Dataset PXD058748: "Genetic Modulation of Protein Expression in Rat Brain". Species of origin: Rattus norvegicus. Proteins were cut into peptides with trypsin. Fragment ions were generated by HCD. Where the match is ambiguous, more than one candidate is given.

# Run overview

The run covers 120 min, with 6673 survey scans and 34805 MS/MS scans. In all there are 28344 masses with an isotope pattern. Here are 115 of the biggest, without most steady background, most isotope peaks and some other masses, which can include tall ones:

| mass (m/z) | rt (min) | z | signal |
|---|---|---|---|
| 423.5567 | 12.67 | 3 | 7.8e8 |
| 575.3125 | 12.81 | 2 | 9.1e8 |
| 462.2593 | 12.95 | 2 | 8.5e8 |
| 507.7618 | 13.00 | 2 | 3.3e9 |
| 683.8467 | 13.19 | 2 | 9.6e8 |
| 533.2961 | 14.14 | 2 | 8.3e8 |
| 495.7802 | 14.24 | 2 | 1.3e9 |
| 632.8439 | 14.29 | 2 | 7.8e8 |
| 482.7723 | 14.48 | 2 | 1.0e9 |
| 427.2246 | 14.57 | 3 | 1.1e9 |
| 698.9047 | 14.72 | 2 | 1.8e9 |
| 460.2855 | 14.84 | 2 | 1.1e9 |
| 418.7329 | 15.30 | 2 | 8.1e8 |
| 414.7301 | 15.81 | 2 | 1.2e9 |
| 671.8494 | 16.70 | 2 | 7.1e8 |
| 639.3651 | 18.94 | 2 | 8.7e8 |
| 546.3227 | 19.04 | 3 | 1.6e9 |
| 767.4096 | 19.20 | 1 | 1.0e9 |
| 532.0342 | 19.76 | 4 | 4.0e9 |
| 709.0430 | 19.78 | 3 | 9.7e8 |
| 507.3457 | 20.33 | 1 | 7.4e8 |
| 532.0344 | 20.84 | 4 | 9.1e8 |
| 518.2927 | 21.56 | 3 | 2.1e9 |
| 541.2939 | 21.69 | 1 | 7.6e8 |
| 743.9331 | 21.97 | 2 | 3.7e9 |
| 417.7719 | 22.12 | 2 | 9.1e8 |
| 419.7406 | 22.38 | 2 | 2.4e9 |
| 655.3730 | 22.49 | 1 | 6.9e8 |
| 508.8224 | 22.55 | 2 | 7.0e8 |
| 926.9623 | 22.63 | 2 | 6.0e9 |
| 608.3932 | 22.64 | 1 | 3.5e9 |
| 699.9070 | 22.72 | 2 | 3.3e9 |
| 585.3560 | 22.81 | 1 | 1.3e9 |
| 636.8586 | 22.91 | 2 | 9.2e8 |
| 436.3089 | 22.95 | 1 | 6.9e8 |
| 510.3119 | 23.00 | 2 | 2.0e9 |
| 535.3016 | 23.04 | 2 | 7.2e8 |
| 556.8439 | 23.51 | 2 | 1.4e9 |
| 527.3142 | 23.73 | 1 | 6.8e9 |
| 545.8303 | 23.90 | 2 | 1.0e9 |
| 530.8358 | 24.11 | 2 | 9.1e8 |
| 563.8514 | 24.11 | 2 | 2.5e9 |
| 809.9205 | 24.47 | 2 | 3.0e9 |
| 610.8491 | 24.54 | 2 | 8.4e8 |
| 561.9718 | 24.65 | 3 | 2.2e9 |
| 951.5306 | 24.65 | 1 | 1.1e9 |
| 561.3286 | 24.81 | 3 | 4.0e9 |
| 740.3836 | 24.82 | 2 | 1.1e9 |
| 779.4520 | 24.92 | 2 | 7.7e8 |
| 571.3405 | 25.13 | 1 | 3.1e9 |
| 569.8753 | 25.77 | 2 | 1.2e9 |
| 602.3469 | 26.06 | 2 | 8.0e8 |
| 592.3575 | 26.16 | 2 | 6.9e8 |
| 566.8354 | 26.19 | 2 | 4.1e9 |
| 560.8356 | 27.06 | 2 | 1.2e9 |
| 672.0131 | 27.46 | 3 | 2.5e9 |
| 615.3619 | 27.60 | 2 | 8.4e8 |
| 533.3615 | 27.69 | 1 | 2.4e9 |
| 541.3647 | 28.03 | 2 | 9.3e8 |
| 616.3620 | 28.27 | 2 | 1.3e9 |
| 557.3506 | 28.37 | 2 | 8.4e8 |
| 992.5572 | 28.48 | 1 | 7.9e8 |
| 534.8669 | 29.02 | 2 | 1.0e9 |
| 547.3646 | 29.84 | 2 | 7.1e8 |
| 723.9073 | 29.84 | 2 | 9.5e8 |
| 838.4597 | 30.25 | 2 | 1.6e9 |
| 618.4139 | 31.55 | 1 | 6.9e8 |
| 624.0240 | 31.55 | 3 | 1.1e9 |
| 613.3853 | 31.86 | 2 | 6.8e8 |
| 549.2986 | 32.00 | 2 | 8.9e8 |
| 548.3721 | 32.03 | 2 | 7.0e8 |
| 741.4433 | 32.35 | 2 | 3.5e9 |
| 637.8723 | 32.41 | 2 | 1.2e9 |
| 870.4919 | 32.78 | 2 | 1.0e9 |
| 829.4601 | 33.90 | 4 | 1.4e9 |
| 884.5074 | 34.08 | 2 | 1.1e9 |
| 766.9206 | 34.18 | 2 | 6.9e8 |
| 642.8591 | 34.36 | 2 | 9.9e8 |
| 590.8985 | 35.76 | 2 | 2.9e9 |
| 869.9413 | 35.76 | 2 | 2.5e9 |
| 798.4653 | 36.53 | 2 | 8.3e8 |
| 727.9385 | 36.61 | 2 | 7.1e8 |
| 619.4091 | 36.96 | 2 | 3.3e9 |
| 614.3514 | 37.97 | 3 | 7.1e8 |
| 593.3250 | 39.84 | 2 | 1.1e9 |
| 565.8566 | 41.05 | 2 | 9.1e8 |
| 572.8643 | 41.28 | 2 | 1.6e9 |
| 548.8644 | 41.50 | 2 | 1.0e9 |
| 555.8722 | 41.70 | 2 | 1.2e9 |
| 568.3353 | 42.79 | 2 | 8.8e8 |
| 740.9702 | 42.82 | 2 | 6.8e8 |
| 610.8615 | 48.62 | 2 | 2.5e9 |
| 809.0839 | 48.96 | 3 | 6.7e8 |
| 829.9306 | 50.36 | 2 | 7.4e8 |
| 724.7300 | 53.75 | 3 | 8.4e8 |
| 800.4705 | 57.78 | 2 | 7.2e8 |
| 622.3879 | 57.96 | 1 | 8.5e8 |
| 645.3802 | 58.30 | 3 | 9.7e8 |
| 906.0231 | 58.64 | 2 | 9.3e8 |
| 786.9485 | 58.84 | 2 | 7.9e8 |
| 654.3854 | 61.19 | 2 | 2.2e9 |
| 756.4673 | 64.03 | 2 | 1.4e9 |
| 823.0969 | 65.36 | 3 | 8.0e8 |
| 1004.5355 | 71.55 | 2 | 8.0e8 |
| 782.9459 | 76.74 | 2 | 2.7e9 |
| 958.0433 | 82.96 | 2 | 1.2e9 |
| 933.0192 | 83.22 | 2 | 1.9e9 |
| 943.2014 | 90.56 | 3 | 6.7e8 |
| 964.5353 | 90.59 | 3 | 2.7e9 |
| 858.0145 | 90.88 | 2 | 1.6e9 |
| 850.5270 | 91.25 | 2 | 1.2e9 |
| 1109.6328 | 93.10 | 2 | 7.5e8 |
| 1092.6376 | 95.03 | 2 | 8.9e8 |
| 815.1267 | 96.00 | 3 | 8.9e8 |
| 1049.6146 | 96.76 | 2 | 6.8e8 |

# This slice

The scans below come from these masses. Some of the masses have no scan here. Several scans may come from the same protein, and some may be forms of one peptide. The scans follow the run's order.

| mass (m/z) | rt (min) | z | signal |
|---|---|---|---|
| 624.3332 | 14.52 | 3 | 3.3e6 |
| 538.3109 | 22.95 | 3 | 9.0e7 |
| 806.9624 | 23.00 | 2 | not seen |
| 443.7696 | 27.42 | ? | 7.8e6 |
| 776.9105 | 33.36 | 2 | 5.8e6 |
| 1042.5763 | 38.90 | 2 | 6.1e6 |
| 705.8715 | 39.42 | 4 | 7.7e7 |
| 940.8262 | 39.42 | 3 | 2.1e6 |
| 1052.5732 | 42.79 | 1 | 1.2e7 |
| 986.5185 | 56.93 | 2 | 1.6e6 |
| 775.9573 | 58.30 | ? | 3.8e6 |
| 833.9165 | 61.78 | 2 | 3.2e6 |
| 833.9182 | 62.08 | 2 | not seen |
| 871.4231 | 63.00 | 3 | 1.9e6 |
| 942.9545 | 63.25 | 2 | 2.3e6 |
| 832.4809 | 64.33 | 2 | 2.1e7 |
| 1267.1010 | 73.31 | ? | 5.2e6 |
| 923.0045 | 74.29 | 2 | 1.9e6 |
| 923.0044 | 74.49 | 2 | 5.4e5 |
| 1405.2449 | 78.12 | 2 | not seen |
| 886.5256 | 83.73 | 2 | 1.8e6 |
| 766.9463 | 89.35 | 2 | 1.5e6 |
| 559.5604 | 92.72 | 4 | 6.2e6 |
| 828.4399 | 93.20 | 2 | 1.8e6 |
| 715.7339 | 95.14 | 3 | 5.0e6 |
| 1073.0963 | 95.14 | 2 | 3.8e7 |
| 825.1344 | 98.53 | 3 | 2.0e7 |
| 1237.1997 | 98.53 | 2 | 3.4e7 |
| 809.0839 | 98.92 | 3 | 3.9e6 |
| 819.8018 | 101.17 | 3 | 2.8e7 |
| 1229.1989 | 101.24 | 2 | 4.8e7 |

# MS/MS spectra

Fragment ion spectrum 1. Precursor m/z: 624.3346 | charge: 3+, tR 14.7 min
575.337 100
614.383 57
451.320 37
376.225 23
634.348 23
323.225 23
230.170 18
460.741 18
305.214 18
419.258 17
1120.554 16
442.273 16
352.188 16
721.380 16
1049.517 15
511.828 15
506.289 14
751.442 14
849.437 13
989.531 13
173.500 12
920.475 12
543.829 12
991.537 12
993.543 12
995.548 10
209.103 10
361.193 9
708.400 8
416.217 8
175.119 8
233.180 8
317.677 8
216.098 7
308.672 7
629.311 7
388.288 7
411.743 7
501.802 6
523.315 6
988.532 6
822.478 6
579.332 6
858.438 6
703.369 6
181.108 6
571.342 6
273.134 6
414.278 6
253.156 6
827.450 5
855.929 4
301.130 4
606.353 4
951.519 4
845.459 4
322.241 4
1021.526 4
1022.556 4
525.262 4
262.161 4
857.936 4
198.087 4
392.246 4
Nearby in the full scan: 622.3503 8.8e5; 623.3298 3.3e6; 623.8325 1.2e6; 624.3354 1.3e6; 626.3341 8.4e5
Shortlist:
1. [Acetyl]-MTARFSLAEEEIK[TMTpro] (prob. 0.90)
Matched peaks: intact tag at 305.214, y4++ at 411.743, b7-H2O++ at 416.217, y1+ at 451.320, b8++ at 460.741, b9++ at 525.262, y4+ at 822.478, b7+ at 849.437, b8+ at 920.475, y5+ at 951.519, y6+ at 1022.556, b9+ at 1049.517

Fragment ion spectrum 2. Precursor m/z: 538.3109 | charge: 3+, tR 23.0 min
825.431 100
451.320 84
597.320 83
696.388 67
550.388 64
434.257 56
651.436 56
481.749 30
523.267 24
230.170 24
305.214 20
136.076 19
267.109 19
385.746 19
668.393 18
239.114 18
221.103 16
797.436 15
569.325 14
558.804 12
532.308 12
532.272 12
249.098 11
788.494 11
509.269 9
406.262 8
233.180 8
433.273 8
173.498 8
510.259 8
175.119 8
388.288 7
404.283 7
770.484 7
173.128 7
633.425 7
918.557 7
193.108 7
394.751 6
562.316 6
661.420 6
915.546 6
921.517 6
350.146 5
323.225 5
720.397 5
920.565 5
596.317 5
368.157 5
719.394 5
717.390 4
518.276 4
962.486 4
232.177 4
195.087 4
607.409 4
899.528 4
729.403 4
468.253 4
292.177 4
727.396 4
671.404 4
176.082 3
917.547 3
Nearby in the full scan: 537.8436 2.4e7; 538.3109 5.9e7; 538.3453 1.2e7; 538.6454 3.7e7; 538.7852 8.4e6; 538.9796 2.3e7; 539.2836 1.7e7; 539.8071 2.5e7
Shortlist:
1. [TMTpro]-EYVEHTVK[TMTpro] (prob. 0.99)
Matched peaks: Imm-Y at 136.076, internal HT-H2O at 221.103, internal HT at 239.114, internal EH-H2O at 249.098, internal EH at 267.109, intact tag at 305.214, internal EHT-H2O at 350.146, internal EHT at 368.157, y4-H2O++ at 385.746, y4++ at 394.751, a1+ at 406.262, b1+ at 434.257, y1+ at 451.320, b5++ at 481.749, b6-H2O++ at 523.267, b6++ at 532.272, precursor-H2O+++ at 532.308, y2+ at 550.388, a2+ at 569.325, b2+ at 597.320, y3-H2O+ at 633.425, y3+ at 651.436, a3+ at 668.393, b3+ at 696.388, y4-H2O+ at 770.484, y4+ at 788.494, a4+ at 797.436, b4+ at 825.431, y5-H2O+ at 899.528, b5+ at 962.486

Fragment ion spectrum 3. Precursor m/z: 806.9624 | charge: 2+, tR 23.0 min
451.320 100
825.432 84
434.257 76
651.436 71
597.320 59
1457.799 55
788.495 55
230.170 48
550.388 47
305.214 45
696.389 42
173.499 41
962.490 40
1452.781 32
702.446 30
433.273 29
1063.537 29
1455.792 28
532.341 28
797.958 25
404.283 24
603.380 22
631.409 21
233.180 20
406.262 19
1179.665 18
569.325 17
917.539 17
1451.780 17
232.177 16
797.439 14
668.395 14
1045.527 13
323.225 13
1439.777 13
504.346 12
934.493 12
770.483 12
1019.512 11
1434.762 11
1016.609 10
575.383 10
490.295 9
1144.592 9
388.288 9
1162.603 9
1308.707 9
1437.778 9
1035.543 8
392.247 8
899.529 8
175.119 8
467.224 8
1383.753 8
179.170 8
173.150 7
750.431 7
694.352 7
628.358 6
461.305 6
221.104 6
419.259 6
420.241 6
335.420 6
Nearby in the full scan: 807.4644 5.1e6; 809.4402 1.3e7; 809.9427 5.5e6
Same neutral mass as scan 2, at another charge and at about the same time. Shared peaks include that scan's b2+, b3+, b4+, b5+, y1+, y2+, y3+ and y4+.
Shortlist:
1. [TMTpro]-EYVEHTVK[TMTpro] (prob. 0.99)
Matched peaks: intact tag at 305.214, a1+ at 406.262, b1+ at 434.257, y1+ at 451.320, internal VEHT at 467.224, y2+ at 550.388, a2+ at 569.325, b2+ at 597.320, y3+ at 651.436, a3+ at 668.395, b3+ at 696.389, y4-H2O+ at 770.483, y4+ at 788.495, a4+ at 797.439, precursor-H2O++ at 797.958, b4+ at 825.432, y5-H2O+ at 899.529, y5+ at 917.539, a5+ at 934.493, b5+ at 962.490, y6+ at 1016.609, a6+ at 1035.543, b6-H2O+ at 1045.527, b6+ at 1063.537, b7-H2O+ at 1144.592, b7+ at 1162.603, y7+ at 1179.665

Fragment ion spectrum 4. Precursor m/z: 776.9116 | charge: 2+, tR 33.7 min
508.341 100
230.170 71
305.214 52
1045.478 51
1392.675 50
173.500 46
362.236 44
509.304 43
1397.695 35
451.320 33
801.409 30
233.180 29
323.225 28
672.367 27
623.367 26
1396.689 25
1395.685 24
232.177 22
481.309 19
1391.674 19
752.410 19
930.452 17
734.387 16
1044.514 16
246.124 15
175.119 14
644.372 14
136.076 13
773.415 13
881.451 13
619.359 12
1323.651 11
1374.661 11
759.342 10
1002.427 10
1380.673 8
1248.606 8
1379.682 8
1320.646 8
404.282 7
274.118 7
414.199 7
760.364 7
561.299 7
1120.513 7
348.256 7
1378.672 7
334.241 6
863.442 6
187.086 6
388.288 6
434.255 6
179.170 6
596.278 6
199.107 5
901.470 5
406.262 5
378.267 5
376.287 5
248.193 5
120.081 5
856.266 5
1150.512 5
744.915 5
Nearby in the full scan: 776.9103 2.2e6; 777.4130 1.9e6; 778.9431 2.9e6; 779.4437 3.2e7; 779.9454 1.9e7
Shortlist:
1. [TMTpro]-GFYEEDGK[TMTpro] (prob. 0.99)
Matched peaks: Imm-F at 120.081, Imm-Y at 136.076, intact tag at 305.214, a1+ at 334.241, b1+ at 362.236, y1+ at 451.320, a2+ at 481.309, y2+ at 508.341, b2+ at 509.304, y3+ at 623.367, a3+ at 644.372, b3+ at 672.367, y4+ at 752.410, a4+ at 773.415, b4+ at 801.409, y5-H2O+ at 863.442, y5+ at 881.451, b5+ at 930.452, y6+ at 1044.514, b6+ at 1045.478

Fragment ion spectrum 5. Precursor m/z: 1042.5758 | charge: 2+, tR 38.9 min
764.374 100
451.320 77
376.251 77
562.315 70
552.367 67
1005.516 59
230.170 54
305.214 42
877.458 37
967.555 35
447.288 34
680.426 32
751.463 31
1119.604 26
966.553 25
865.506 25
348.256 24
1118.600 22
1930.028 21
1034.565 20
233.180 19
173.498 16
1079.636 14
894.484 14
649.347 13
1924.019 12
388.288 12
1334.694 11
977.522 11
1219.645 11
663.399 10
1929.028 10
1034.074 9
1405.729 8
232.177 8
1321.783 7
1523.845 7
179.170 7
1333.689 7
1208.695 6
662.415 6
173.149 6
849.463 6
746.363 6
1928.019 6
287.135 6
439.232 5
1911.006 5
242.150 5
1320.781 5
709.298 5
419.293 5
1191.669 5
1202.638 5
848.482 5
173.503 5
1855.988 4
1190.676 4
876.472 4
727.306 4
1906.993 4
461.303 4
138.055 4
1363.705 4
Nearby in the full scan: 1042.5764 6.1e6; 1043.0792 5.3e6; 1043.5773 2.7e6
Shortlist:
1. [TMTpro]-AADSDLQITNAQTK[TMTpro] (prob. 0.99)
Matched peaks: internal LQ at 242.150, internal TNA at 287.135, intact tag at 305.214, a1+ at 348.256, b1+ at 376.251, a2+ at 419.293, b2+ at 447.288, y1+ at 451.320, y2+ at 552.367, b3+ at 562.315, b4+ at 649.347, y3-H2O+ at 662.415, y3-NH3+ at 663.399, y3+ at 680.426, b5-H2O+ at 746.363, y4+ at 751.463, b5+ at 764.374, y5-NH3+ at 848.482, a6+ at 849.463, y5+ at 865.506, b6+ at 877.458, y6+ at 966.553, a7+ at 977.522, b7+ at 1005.516, y7+ at 1079.636, b8+ at 1118.600, b8+ 13C at 1119.604, y8-NH3+ at 1190.676, y8-NH3+ 13C at 1191.669, b9+ at 1219.645, y9+ at 1320.781, y9+ 13C at 1321.783, b10+ at 1333.689

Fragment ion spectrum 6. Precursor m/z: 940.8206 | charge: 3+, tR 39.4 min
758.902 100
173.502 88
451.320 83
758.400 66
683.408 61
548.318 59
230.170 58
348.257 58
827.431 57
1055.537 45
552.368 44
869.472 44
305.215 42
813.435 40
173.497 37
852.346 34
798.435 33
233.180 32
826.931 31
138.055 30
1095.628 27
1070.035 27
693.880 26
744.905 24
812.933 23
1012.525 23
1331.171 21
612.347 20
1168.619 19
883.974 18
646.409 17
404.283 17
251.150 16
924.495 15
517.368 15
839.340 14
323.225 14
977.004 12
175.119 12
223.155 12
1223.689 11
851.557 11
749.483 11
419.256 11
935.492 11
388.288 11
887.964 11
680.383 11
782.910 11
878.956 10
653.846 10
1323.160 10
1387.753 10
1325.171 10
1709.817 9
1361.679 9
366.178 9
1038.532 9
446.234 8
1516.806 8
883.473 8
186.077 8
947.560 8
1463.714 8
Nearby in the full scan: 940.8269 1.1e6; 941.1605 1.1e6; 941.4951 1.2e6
Shortlist:
1. [TMTpro]-NK[TMTpro]EDQYEHLDAADMTK[TMTpro] (prob. 0.90)
Matched peaks: intact tag at 305.215, internal HLD at 366.178, b1+ at 419.256, y1+ at 451.320, b4++ at 548.318, y2+ at 552.368, b5++ at 612.347, y3+ at 683.408, b6++ at 693.880, b7++ at 758.400, b7++ 13C at 758.902, y4+ at 798.435, b8++ at 826.931, b8++ 13C at 827.431, b2+ at 851.557, y5+ at 869.472, b9++ at 883.473, y7+ at 1055.537, b4+ at 1095.628, y8+ at 1168.619, b5+ at 1223.689

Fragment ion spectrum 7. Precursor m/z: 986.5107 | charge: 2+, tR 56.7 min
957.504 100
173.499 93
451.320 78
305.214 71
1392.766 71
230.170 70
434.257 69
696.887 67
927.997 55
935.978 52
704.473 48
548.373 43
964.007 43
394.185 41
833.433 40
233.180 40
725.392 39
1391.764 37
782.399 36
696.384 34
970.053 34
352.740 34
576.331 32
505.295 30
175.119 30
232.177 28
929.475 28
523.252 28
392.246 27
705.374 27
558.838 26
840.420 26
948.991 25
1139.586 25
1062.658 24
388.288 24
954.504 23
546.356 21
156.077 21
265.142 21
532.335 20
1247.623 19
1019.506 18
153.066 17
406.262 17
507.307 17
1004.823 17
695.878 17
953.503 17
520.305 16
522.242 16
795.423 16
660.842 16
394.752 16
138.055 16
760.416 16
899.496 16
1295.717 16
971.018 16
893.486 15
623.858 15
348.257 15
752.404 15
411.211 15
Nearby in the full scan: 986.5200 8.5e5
Shortlist:
1. [TMTpro]-EAAEQWLDNC[Carbamidomethyl]K[TMTpro] (prob. 0.99)
Matched peaks: intact tag at 305.214, a1+ at 406.262, b1+ at 434.257, y1+ at 451.320, b2+ at 505.295, b3+ at 576.331, b4+ at 705.374, y3+ at 725.392, b5+ at 833.433, y4+ at 840.420, y5+ at 953.503, b6+ at 1019.506, y6+ at 1139.586, b8+ at 1247.623

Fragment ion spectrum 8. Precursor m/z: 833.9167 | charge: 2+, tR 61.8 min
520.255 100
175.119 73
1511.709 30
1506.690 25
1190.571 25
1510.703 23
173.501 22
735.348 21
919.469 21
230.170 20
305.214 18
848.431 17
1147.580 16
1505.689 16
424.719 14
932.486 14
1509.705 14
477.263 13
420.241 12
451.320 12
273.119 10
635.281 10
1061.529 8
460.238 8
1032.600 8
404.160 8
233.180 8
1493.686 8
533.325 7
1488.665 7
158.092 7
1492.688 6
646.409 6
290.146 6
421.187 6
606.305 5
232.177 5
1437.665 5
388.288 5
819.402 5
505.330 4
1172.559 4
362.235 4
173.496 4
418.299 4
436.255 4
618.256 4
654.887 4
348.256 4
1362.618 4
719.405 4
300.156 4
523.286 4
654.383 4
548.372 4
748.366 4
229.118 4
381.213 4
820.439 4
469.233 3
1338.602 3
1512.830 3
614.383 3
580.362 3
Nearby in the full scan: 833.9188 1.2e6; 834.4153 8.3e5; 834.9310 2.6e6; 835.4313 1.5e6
Shortlist:
1. [TMTpro]-GDEELAIDVMDR (prob. 0.99)
Matched peaks: y1-NH3+ at 158.092, y1+ at 175.119, internal ID at 229.118, y2-NH3+ at 273.119, y2+ at 290.146, internal AID at 300.156, intact tag at 305.214, b1+ at 362.235, y3-NH3+ at 404.160, y3+ at 421.187, b2+ at 477.263, y4+ at 520.255, b3+ at 606.305, y5-NH3+ at 618.256, y5+ at 635.281, b4+ at 735.348, y6+ at 748.366, y7+ at 819.402, a5+ at 820.439, b5+ at 848.431, b6+ at 919.469, y8+ at 932.486, y9+ at 1061.529, b8+ at 1147.580, y10-H2O+ at 1172.559, y10+ at 1190.571

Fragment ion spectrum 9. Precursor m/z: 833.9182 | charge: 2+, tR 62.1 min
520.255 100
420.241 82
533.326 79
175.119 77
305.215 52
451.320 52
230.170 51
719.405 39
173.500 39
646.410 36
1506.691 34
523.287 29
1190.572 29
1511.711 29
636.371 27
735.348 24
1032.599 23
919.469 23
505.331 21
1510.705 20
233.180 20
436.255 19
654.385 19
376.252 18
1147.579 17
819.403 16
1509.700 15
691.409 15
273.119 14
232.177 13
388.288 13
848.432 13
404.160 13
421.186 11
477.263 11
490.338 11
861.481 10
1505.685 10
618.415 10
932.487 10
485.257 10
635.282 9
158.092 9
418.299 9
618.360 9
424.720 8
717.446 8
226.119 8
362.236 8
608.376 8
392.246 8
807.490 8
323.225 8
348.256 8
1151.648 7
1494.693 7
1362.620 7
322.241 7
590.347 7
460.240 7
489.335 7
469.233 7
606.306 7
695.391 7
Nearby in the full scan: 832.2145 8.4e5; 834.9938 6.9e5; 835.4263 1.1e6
Same precursor as scan 8 and at about the same time. Recurring here: that scan's b8+, y1+, y3+, y4+, y5+, y7+, y8+ and y10+.
Shortlist:
1. [TMTpro]-GDEELAIDVMDR (prob. 0.99)
Matched peaks: y1-NH3+ at 158.092, y1+ at 175.119, y2-NH3+ at 273.119, intact tag at 305.215, b1+ at 362.236, y3-NH3+ at 404.160, y3+ at 421.186, b2+ at 477.263, y4+ at 520.255, b3+ at 606.306, y5+ at 635.282, b4+ at 735.348, y7+ at 819.403, b5+ at 848.432, b6+ at 919.469, y8+ at 932.487, b8+ at 1147.579, y10+ at 1190.572

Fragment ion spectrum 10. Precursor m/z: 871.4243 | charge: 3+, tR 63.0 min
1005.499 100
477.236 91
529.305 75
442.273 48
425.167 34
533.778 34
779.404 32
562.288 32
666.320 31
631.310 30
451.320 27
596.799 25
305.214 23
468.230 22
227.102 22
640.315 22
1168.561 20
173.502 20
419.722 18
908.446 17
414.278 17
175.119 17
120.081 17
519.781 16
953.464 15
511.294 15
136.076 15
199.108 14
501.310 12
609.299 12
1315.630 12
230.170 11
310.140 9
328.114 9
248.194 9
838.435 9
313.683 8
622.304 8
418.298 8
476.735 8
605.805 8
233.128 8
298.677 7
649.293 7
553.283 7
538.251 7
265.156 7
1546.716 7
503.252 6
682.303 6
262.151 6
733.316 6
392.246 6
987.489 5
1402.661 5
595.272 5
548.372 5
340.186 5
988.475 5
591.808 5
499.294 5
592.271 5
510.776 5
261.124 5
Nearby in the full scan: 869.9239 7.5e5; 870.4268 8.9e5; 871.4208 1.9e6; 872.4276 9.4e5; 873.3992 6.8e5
Shortlist:
1. [TMTpro]-HSPPDDLGSSFYPELGPYSSR (prob. 0.99)
Matched peaks: Imm-F at 120.081, Imm-Y at 136.076, y1+ at 175.119, internal PE-CO at 199.108, internal PE at 227.102, internal YP-CO at 233.128, internal YP at 261.124, y2+ at 262.151, b2++ at 265.156, intact tag at 305.214, internal PPD at 310.140, b3++ at 313.683, internal PDD at 328.114, internal PEL at 340.186, a1+ at 414.278, b5++ at 419.722, internal PPDD at 425.167, b1+ at 442.273, b6-H2O++ at 468.230, b6++ at 477.236, a2+ at 501.310, y9++ at 503.252, b2-H2O+ at 511.294, b2+ at 529.305, b7++ at 533.778, internal PPDDL at 538.251, b8-H2O++ at 553.283, b8++ at 562.288, y5-NH3+ at 592.271, internal PPDDLG at 595.272, b9-H2O++ at 596.799, b9++ at 605.805, y5+ at 609.299, b10-H2O++ at 640.315, y6-NH3+ at 649.293, y6+ at 666.320, y7+ at 779.404, b5+ at 838.435, y8+ at 908.446, b6+ at 953.464, y9-H2O+ at 987.489, y9-NH3+ at 988.475, y9+ at 1005.499, y10+ at 1168.561, y11+ at 1315.630, y12+ at 1402.661, y14+ at 1546.716

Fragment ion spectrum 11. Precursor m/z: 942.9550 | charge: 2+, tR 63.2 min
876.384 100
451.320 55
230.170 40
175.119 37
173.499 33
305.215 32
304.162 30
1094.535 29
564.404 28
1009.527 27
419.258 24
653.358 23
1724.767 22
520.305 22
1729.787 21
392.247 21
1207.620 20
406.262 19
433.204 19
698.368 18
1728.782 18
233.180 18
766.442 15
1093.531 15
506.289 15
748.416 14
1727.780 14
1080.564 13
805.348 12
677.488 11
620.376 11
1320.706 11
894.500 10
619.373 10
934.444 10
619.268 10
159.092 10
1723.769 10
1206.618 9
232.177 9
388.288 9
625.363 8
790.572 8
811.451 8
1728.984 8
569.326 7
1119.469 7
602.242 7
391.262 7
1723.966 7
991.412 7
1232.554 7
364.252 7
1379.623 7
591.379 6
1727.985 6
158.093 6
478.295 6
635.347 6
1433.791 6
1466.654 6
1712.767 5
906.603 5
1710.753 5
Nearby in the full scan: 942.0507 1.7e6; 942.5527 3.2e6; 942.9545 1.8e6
Shortlist:
1. [TMTpro]-NSFLQDAWGEEER (prob. 0.99)
Matched peaks: y1-NH3+ at 158.093, Imm-W at 159.092, y1+ at 175.119, y2+ at 304.162, intact tag at 305.215, a1+ at 391.262, b1+ at 419.258, y3+ at 433.204, a2+ at 478.295, b2+ at 506.289, y5-NH3+ at 602.242, y5+ at 619.268, a3+ at 625.363, b3-H2O+ at 635.347, b3+ at 653.358, b4+ at 766.442, y6+ at 805.348, y7+ at 876.384, b5+ at 894.500, precursor-NH3++ at 934.444, y8+ at 991.412, b6+ at 1009.527, b7+ at 1080.564, y9+ at 1119.469, y10+ at 1232.554, y11+ at 1379.623, y12+ at 1466.654

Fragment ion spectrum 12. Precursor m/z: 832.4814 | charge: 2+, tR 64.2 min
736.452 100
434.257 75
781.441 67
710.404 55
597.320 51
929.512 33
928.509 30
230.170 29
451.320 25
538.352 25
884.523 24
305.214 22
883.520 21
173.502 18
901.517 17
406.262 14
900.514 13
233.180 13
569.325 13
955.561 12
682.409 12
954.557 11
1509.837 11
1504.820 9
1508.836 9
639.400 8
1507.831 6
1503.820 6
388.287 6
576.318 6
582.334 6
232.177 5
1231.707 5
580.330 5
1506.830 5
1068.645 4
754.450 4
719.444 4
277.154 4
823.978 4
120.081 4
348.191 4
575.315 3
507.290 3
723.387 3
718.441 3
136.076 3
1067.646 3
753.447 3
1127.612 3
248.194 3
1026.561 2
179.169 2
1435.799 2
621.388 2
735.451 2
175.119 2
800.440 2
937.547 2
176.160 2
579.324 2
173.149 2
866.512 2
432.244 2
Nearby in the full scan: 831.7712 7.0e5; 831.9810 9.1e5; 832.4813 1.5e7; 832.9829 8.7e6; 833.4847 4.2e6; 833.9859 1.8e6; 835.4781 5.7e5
Shortlist:
1. [TMTpro]-EYLAFPTSK[TMTpro] (prob. 0.99)
Matched peaks: Imm-F at 120.081, Imm-Y at 136.076, internal YL at 277.154, intact tag at 305.214, internal YLA at 348.191, a1+ at 406.262, b1+ at 434.257, y1+ at 451.320, y2+ at 538.352, a2+ at 569.325, b2+ at 597.320, y3-H2O+ at 621.388, y3+ at 639.400, a3+ at 682.409, b3+ at 710.404, y4-H2O+ at 718.441, y4+ at 736.452, a4+ at 753.447, b4+ at 781.441, y5+ at 883.520, a5+ at 900.514, b5+ at 928.509, b5+ 13C at 929.512, y6+ at 954.557, y6+ 13C at 955.561, y7+ at 1067.646

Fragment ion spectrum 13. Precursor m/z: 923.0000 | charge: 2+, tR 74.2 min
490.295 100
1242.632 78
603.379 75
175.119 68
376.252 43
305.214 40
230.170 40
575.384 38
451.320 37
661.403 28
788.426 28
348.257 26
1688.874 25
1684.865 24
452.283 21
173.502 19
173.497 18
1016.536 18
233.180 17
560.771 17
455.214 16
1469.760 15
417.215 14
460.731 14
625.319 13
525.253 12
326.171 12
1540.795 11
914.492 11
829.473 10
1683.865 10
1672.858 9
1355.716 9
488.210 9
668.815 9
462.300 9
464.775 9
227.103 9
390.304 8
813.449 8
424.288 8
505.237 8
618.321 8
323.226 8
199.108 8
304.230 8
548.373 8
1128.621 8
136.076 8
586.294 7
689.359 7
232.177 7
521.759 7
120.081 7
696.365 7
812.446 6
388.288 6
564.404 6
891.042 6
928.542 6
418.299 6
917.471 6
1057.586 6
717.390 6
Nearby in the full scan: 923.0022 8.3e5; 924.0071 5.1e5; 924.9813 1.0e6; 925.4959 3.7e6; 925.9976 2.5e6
Shortlist:
1. [TMTpro]-ANIPEVEAVLNTDR (prob. 0.90)
Matched peaks: y1+ at 175.119, internal PE-CO at 199.108, internal PE at 227.103, intact tag at 305.214, internal PEV at 326.171, a1+ at 348.257, b1+ at 376.252, internal PEVE at 455.214, a2+ at 462.300, y4-NH3+ at 488.210, b2+ at 490.295, y4+ at 505.237, a3+ at 575.384, b3+ at 603.379, y5+ at 618.321, internal PEVEAV at 625.319, y6+ at 717.390, y7+ at 788.426, b5-NH3+ at 812.446, b5+ at 829.473, precursor-NH3++ at 914.492, y8+ at 917.471, b6+ at 928.542, y9+ at 1016.536, b7+ at 1057.586, b8+ at 1128.621, y11+ at 1242.632, y12+ at 1355.716, y13+ at 1469.760

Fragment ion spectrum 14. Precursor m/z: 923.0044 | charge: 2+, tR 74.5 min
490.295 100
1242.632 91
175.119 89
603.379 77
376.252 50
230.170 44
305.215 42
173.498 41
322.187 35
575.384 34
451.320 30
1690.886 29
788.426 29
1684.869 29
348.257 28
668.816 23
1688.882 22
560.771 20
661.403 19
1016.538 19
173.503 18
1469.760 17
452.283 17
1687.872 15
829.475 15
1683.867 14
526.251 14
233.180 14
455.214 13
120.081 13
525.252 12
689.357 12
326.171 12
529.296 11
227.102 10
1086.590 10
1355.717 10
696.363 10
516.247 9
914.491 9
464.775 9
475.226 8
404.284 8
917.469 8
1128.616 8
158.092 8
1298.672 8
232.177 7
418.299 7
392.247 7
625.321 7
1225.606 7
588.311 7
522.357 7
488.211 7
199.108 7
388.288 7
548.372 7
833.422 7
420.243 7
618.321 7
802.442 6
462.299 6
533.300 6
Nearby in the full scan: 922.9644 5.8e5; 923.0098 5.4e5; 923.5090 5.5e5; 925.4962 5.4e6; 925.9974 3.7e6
Same precursor as scan 13 and at about the same time. Shared peaks include scan 13's y1+, y5+, y7+, y8+, y9+, y11+, y12+ and y13+.
Shortlist:
1. [TMTpro]-ANIPEVEAVLNTDR (prob. 0.99)
Matched peaks: y1-NH3+ at 158.092, y1+ at 175.119, internal PE-CO at 199.108, internal PE at 227.102, intact tag at 305.215, internal PEV at 326.171, a1+ at 348.257, b1+ at 376.252, internal PEVE at 455.214, a2+ at 462.299, y4-NH3+ at 488.211, b2+ at 490.295, internal PEVEA at 526.251, a3+ at 575.384, b3+ at 603.379, y5+ at 618.321, internal PEVEAV at 625.321, y7+ at 788.426, b5+ at 829.475, precursor-NH3++ at 914.491, y8+ at 917.469, y9+ at 1016.538, b8+ at 1128.616, y11-NH3+ at 1225.606, y11+ at 1242.632, y12+ at 1355.717, y13+ at 1469.760

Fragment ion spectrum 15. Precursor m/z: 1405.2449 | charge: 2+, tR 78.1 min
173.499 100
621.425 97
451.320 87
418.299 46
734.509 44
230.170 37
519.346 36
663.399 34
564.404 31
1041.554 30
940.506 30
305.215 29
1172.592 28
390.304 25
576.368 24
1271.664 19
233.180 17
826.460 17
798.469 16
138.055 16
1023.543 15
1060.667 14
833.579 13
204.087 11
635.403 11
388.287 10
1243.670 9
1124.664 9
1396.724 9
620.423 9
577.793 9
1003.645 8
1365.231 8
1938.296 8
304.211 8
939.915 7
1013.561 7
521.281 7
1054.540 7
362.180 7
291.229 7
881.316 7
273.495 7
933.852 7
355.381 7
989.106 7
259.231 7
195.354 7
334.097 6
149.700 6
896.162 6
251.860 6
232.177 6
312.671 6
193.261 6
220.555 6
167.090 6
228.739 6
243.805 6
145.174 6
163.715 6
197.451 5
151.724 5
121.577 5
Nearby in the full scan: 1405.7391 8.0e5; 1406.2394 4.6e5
Shortlist:
1. [TMTpro]-LTGSYNTMVGNNEGSM[Oxidation]VLGLK[TMTpro] (prob. 0.99)
Matched peaks: intact tag at 305.215, a1+ at 390.304, b1+ at 418.299, y1+ at 451.320, b2+ at 519.346, y2+ at 564.404, b3+ at 576.368, y3+ at 621.425, a4+ at 635.403, b4+ at 663.399, y4+ at 734.509, a5+ at 798.469, b5+ at 826.460, y5+ at 833.579, b6+ at 940.506, y7-CH4SO+ at 1003.645, a7+ at 1013.561, b7-H2O+ at 1023.543, b7+ at 1041.554, y8-CH4SO+ at 1060.667, y8+ at 1124.664, b8+ at 1172.592, a9+ at 1243.670, b9+ at 1271.664, precursor-NH3++ at 1396.724

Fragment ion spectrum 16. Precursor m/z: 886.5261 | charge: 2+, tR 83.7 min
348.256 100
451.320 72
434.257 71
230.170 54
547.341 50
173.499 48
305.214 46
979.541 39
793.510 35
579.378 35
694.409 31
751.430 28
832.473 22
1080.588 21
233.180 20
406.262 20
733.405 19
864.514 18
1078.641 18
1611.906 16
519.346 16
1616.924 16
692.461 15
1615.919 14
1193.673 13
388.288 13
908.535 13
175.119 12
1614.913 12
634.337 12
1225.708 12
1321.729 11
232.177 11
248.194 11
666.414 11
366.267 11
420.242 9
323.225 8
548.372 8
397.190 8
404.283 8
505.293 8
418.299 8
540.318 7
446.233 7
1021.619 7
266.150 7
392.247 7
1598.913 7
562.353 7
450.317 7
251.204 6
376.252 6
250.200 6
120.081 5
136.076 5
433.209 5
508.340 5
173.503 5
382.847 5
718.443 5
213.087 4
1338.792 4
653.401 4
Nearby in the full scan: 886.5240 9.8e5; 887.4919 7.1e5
Shortlist:
1. [TMTpro]-ELFGLDTLQK[TMTpro] (prob. 0.99)
Matched peaks: Imm-F at 120.081, intact tag at 305.214, a1+ at 406.262, internal FGLD at 433.209, b1+ at 434.257, y1+ at 451.320, a2+ at 519.346, b2+ at 547.341, y2-NH3+ at 562.353, y2+ at 579.378, a3+ at 666.414, y3+ at 692.461, b3+ at 694.409, b4+ at 751.430, y4+ at 793.510, b5+ at 864.514, y5+ at 908.535, b6+ at 979.541, y6+ at 1021.619, y7+ at 1078.641, b7+ at 1080.588, b8+ at 1193.673, y8+ at 1225.708, b9+ at 1321.729, y9+ at 1338.792

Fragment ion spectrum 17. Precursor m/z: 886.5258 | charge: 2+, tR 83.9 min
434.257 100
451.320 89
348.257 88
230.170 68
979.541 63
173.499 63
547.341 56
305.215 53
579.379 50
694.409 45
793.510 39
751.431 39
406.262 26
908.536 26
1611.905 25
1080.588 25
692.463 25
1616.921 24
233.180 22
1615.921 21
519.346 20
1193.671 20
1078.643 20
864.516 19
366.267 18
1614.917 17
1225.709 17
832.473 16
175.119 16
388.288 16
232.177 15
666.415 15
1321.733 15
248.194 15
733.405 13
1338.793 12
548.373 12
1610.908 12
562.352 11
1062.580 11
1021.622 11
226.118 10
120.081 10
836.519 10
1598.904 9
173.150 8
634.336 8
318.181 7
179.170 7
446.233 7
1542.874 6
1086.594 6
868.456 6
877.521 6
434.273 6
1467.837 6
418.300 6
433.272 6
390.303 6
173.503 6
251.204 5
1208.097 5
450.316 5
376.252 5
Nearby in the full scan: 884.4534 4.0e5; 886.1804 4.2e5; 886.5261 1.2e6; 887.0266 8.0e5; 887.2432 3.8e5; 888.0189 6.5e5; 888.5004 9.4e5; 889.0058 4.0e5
The same precursor as scan 16 and at about the same time. Shared peaks include that scan's y2+, y3+, y4+, y5+, y6+, y7+, y8+ and y9+.
Shortlist:
1. [TMTpro]-ELFGLDTLQK[TMTpro] (prob. 0.99)
Matched peaks: Imm-F at 120.081, intact tag at 305.215, internal LFG at 318.181, a1+ at 406.262, b1+ at 434.257, y1+ at 451.320, a2+ at 519.346, b2+ at 547.341, y2-NH3+ at 562.352, y2+ at 579.379, a3+ at 666.415, y3+ at 692.463, b3+ at 694.409, b4+ at 751.431, y4+ at 793.510, a5+ at 836.519, b5+ at 864.516, precursor-H2O++ at 877.521, y5+ at 908.536, b6+ at 979.541, y6+ at 1021.622, b7-H2O+ at 1062.580, y7+ at 1078.643, b7+ at 1080.588, b8+ at 1193.671, y8+ at 1225.709, b9+ at 1321.733, y9+ at 1338.793

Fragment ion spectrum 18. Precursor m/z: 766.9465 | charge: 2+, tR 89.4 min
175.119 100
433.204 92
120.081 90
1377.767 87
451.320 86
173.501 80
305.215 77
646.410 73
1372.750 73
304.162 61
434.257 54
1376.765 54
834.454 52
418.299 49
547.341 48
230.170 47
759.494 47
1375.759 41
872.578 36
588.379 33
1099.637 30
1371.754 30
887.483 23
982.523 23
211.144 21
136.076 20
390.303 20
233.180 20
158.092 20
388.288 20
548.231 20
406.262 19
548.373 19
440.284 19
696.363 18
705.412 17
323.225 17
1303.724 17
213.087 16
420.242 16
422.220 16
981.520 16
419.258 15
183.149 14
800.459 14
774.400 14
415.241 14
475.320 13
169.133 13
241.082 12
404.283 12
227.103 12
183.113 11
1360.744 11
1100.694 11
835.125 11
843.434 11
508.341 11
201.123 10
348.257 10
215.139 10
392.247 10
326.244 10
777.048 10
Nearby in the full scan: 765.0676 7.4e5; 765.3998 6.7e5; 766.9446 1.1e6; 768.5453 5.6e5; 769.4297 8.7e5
Shortlist:
1. [TMTpro]-ELVLLLDEER (prob. 0.99)
Matched peaks: y1-NH3+ at 158.092, y1+ at 175.119, y2+ at 304.162, intact tag at 305.215, internal LVL at 326.244, a1+ at 406.262, y3+ at 433.204, b1+ at 434.257, b2+ at 547.341, y4+ at 548.231, b3+ at 646.410, b4+ at 759.494, y6+ at 774.400, b5+ at 872.578, y7+ at 887.483, y9+ at 1099.637, b7+ at 1100.694

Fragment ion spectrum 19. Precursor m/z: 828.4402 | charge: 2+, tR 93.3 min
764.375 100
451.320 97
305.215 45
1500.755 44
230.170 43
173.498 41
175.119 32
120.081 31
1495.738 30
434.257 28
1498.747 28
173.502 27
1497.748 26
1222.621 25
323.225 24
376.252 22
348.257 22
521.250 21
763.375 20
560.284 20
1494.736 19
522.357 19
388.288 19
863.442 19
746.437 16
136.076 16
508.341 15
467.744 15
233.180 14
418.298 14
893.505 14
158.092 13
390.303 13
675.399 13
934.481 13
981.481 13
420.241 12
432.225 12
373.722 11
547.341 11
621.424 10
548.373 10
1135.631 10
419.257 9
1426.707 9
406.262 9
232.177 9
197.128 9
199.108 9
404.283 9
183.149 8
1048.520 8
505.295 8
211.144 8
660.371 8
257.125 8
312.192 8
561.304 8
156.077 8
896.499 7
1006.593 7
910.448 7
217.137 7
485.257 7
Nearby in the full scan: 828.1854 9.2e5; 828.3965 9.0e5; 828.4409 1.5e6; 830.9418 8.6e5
Shortlist:
1. [TMTpro]-ELQAFLEQMSR (prob. 0.99)
Matched peaks: Imm-F at 120.081, y1-NH3+ at 158.092, y1+ at 175.119, intact tag at 305.215, a1+ at 406.262, b1+ at 434.257, y4+ at 521.250, b2+ at 547.341, b3+ at 675.399, b4+ at 746.437, y6+ at 763.375, b5+ at 893.505, y7+ at 910.448, y8+ at 981.481, b6+ at 1006.593, b7+ at 1135.631, y10+ at 1222.621

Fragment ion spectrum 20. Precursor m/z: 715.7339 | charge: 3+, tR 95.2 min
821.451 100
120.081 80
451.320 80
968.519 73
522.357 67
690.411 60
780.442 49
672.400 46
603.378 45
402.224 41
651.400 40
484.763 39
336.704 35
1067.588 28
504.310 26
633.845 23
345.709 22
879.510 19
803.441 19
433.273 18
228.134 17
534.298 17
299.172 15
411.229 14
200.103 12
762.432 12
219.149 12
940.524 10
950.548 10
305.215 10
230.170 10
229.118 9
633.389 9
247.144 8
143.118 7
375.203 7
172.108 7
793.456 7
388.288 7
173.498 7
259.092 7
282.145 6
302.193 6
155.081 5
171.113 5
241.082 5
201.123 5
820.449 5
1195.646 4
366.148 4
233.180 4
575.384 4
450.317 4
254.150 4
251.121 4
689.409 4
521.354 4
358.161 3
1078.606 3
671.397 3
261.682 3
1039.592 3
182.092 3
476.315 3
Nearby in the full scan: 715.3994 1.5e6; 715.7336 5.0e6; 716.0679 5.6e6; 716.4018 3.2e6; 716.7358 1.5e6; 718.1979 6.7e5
Shortlist:
1. [TMTpro]-QAVSMFVQAVEEAK[TMTpro] (prob. 0.99)
Matched peaks: Imm-F at 120.081, internal AV-CO at 143.118, internal AV at 171.113, internal QA-CO at 172.108, internal QA at 200.103, internal VE-CO at 201.123, internal FV-CO at 219.149, internal VQ at 228.134, internal VE at 229.118, internal EE-H2O at 241.082, internal FV at 247.144, internal EE at 259.092, y2++ at 261.682, internal VQA at 299.172, intact tag at 305.215, internal VEE at 358.161, internal SMF at 366.148, internal FVQ at 375.203, b1+ at 433.273, y1+ at 451.320, a2+ at 476.315, b2+ at 504.310, y2+ at 522.357, a3+ at 575.384, b3+ at 603.378, y3-H2O+ at 633.389, y3+ at 651.400, b4-H2O+ at 672.400, b4+ at 690.411, y4-H2O+ at 762.432, y4+ at 780.442, a5+ at 793.456, b5-H2O+ at 803.441, b5+ at 821.451, y5+ at 879.510, a6+ at 940.524, y6+ at 950.548, b6+ at 968.519, a7+ at 1039.592, b7+ at 1067.588, y7+ at 1078.606, b8+ at 1195.646

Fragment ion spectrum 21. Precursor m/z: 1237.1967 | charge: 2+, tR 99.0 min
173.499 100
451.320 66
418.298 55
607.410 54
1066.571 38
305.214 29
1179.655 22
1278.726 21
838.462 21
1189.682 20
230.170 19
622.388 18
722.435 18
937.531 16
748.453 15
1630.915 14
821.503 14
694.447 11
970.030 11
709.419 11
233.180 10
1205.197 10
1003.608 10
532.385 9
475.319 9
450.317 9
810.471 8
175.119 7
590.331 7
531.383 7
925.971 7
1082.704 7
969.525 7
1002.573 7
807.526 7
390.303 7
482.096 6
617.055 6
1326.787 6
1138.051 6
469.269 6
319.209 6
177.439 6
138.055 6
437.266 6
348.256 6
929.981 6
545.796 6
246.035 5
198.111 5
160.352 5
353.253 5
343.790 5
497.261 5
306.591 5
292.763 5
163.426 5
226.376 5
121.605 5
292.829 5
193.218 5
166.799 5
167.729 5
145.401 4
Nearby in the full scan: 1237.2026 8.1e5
Shortlist:
1. [TMTpro]-LGFSEVELVQM[Oxidation]VVDGVK[TMTpro] (prob. 0.99)
Matched peaks: intact tag at 305.214, a1+ at 390.303, b1+ at 418.298, y1+ at 451.320, b2+ at 475.319, y3+ at 607.410, b3+ at 622.388, b4+ at 709.419, y4+ at 722.435, a5+ at 810.471, y5+ at 821.503, b5+ at 838.462, b6+ at 937.531, y7-CH4SO+ at 1003.608, b7+ at 1066.571, b8+ at 1179.655, precursor-CH4SO++ at 1205.197, b9+ at 1278.726

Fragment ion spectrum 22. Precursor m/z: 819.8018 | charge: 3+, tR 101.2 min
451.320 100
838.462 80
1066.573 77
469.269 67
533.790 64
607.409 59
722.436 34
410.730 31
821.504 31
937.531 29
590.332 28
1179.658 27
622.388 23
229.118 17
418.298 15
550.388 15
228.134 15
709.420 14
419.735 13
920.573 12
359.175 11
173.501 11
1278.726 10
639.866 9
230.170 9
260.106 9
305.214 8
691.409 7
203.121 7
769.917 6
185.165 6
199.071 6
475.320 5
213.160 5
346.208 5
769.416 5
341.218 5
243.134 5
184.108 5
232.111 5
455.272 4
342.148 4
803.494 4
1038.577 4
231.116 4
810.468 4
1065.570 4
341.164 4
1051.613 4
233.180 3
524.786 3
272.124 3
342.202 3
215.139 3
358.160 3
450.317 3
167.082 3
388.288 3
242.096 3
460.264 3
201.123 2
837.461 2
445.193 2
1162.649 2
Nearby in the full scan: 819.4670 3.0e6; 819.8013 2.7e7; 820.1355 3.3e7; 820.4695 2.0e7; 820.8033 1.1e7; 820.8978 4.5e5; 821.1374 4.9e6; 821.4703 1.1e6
Relative to scan 21, this peptide measures about 16.00 Da lighter. Shared peaks include scan 21's b6+, b7+, b8+, b9+, y1+, y3+, y4+ and y5+.
Shortlist:
1. [TMTpro]-LGFSEVELVQMVVDGVK[TMTpro] (prob. 0.99)
Matched peaks: internal LV-CO at 185.165, internal EV-CO at 201.123, internal MV-CO at 203.121, internal LV at 213.160, internal EL-CO at 215.139, internal VQ at 228.134, internal EV at 229.118, internal MV at 231.116, internal QM-CO at 232.111, internal EL at 243.134, internal QM at 260.106, internal VDG at 272.124, intact tag at 305.214, internal LVQ at 341.218, internal VEL at 342.202, internal EVE at 358.160, internal VQM at 359.175, b1+ at 418.298, internal SEVE at 445.193, y1+ at 451.320, b2+ at 475.320, y2+ at 550.388, y3+ at 607.409, b3+ at 622.388, b4-H2O+ at 691.409, b4+ at 709.420, y4+ at 722.436, y5-H2O+ at 803.494, y12++ at 810.468, y5+ at 821.504, b5+ at 838.462, y6+ at 920.573, b6+ at 937.531, a7+ at 1038.577, y7+ at 1051.613, b7+ at 1066.573, y8-NH3+ at 1162.649, b8+ at 1179.658, b9+ at 1278.726

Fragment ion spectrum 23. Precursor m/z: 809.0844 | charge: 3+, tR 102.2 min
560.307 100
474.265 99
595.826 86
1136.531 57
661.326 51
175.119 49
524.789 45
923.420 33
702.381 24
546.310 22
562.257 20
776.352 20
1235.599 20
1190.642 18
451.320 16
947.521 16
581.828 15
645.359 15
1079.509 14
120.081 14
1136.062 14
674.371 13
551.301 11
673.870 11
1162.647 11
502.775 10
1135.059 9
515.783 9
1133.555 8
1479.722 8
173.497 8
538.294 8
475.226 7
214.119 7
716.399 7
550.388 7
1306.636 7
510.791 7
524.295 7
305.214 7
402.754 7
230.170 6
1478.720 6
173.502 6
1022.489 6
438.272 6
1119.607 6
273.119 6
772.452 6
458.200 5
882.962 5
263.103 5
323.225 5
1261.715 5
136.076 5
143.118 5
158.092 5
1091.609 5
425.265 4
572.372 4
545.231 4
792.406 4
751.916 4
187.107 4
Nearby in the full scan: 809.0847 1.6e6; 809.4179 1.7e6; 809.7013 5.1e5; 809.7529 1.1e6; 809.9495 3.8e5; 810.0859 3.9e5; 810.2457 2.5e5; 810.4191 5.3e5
Shortlist:
1. [TMTpro]-RGTGGVDTAAVGGVFDVSNADR (prob. 0.99)
Matched peaks: Imm-F at 120.081, y1-NH3+ at 158.092, y1+ at 175.119, internal VS at 187.107, internal GGV at 214.119, internal FD at 263.103, y2-NH3+ at 273.119, intact tag at 305.214, y4-NH3+ at 458.200, b7++ at 474.265, y4+ at 475.226, b8-H2O++ at 515.783, b8++ at 524.789, y5-NH3+ at 545.231, b9-H2O++ at 551.301, b9++ at 560.307, y5+ at 562.257, b10++ at 595.826, b11++ at 645.359, y6+ at 661.326, b12++ at 673.870, b12++ 13C at 674.371, b13++ at 702.381, b5-NH3+ at 716.399, b14++ at 751.916, y7+ at 776.352, b16++ at 882.962, y8+ at 923.420, b7+ at 947.521, y9+ at 1022.489, y10+ at 1079.509, a9+ at 1091.609, b9+ at 1119.607, y11+ at 1136.531, a10+ at 1162.647, b10+ at 1190.642, y12+ at 1235.599, y13+ at 1306.636, y15+ at 1478.720, y15+ 13C at 1479.722

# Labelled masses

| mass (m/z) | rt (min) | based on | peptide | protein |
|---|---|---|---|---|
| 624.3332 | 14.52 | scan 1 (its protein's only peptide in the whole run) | [Acetyl]-MTARFSLAEEEIK[TMTpro] | Zmynd8 (rests on one peptide) |
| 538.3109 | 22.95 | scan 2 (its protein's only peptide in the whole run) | [TMTpro]-EYVEHTVK[TMTpro] | Dnajc8 (rests on one peptide) |
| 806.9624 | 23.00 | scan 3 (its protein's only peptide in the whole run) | [TMTpro]-EYVEHTVK[TMTpro] | Dnajc8 (rests on one peptide) |
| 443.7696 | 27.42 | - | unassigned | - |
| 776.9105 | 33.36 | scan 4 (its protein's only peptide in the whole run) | [TMTpro]-GFYEEDGK[TMTpro] | Kndc1 (rests on one peptide) |
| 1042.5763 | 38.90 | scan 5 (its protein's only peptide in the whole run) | [TMTpro]-AADSDLQITNAQTK[TMTpro] | Rbbp6 (rests on one peptide) |
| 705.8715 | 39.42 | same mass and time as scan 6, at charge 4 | [TMTpro]-NK[TMTpro]EDQYEHLDAADMTK[TMTpro] | Hspa4 |
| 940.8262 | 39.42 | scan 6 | [TMTpro]-NK[TMTpro]EDQYEHLDAADMTK[TMTpro] | Hspa4 |
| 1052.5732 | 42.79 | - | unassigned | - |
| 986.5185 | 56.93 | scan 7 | [TMTpro]-EAAEQWLDNC[Carbamidomethyl]K[TMTpro] | Fryl |
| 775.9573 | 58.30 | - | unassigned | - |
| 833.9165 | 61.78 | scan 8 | [TMTpro]-GDEELAIDVMDR | Fryl |
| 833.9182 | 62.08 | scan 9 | [TMTpro]-GDEELAIDVMDR | Fryl |
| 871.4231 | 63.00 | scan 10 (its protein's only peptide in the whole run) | [TMTpro]-HSPPDDLGSSFYPELGPYSSR | Maneal (rests on one peptide) |
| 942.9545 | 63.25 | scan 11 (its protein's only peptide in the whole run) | [TMTpro]-NSFLQDAWGEEER | Lgals8 (rests on one peptide) |
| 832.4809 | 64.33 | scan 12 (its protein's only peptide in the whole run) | [TMTpro]-EYLAFPTSK[TMTpro] | Smpd3 (rests on one peptide) |
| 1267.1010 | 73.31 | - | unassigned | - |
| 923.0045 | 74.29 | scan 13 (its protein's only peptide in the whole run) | [TMTpro]-ANIPEVEAVLNTDR | Trpc4ap (rests on one peptide) |
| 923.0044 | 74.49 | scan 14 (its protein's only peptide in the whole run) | [TMTpro]-ANIPEVEAVLNTDR | Trpc4ap (rests on one peptide) |
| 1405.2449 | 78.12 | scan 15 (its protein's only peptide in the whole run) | [TMTpro]-LTGSYNTMVGNNEGSM[Oxidation]VLGLK[TMTpro] | Samm50 (rests on one peptide) |
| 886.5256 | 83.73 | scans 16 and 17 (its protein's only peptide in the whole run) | [TMTpro]-ELFGLDTLQK[TMTpro] | Unc80 (rests on one peptide) |
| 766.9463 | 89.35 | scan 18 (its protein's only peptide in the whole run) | [TMTpro]-ELVLLLDEER | Ccdc85c (rests on one peptide) |
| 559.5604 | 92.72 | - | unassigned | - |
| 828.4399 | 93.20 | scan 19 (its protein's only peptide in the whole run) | [TMTpro]-ELQAFLEQMSR | Mtcl1 (rests on one peptide) |
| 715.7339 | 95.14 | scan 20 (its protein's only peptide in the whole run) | [TMTpro]-QAVSMFVQAVEEAK[TMTpro] | Aldh7a1 (rests on one peptide) |
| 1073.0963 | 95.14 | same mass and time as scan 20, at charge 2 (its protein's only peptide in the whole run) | [TMTpro]-QAVSMFVQAVEEAK[TMTpro] | Aldh7a1 (rests on one peptide) |
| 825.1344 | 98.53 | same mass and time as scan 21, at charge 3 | [TMTpro]-LGFSEVELVQM[Oxidation]VVDGVK[TMTpro] | Ckb |
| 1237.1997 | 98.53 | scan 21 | [TMTpro]-LGFSEVELVQM[Oxidation]VVDGVK[TMTpro] | Ckb |
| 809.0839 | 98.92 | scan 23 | [TMTpro]-RGTGGVDTAAVGGVFDVSNADR | Ckb |
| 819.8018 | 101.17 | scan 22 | [TMTpro]-LGFSEVELVQMVVDGVK[TMTpro] | Ckb |
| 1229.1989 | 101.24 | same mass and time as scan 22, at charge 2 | [TMTpro]-LGFSEVELVQMVVDGVK[TMTpro] | Ckb |

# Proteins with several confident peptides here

- Scans 7, 8 and 9: 2 peptides of FRY like transcription coactivator (Fryl, D3ZQY4). These scans cover residues 837-848 and 2905-2915 of its 3118 residues.
- Scans 21, 22 and 23: 2 peptides of Creatine kinase B-type (Ckb, P07335). These scans cover residues 320-358 of its 381 residues.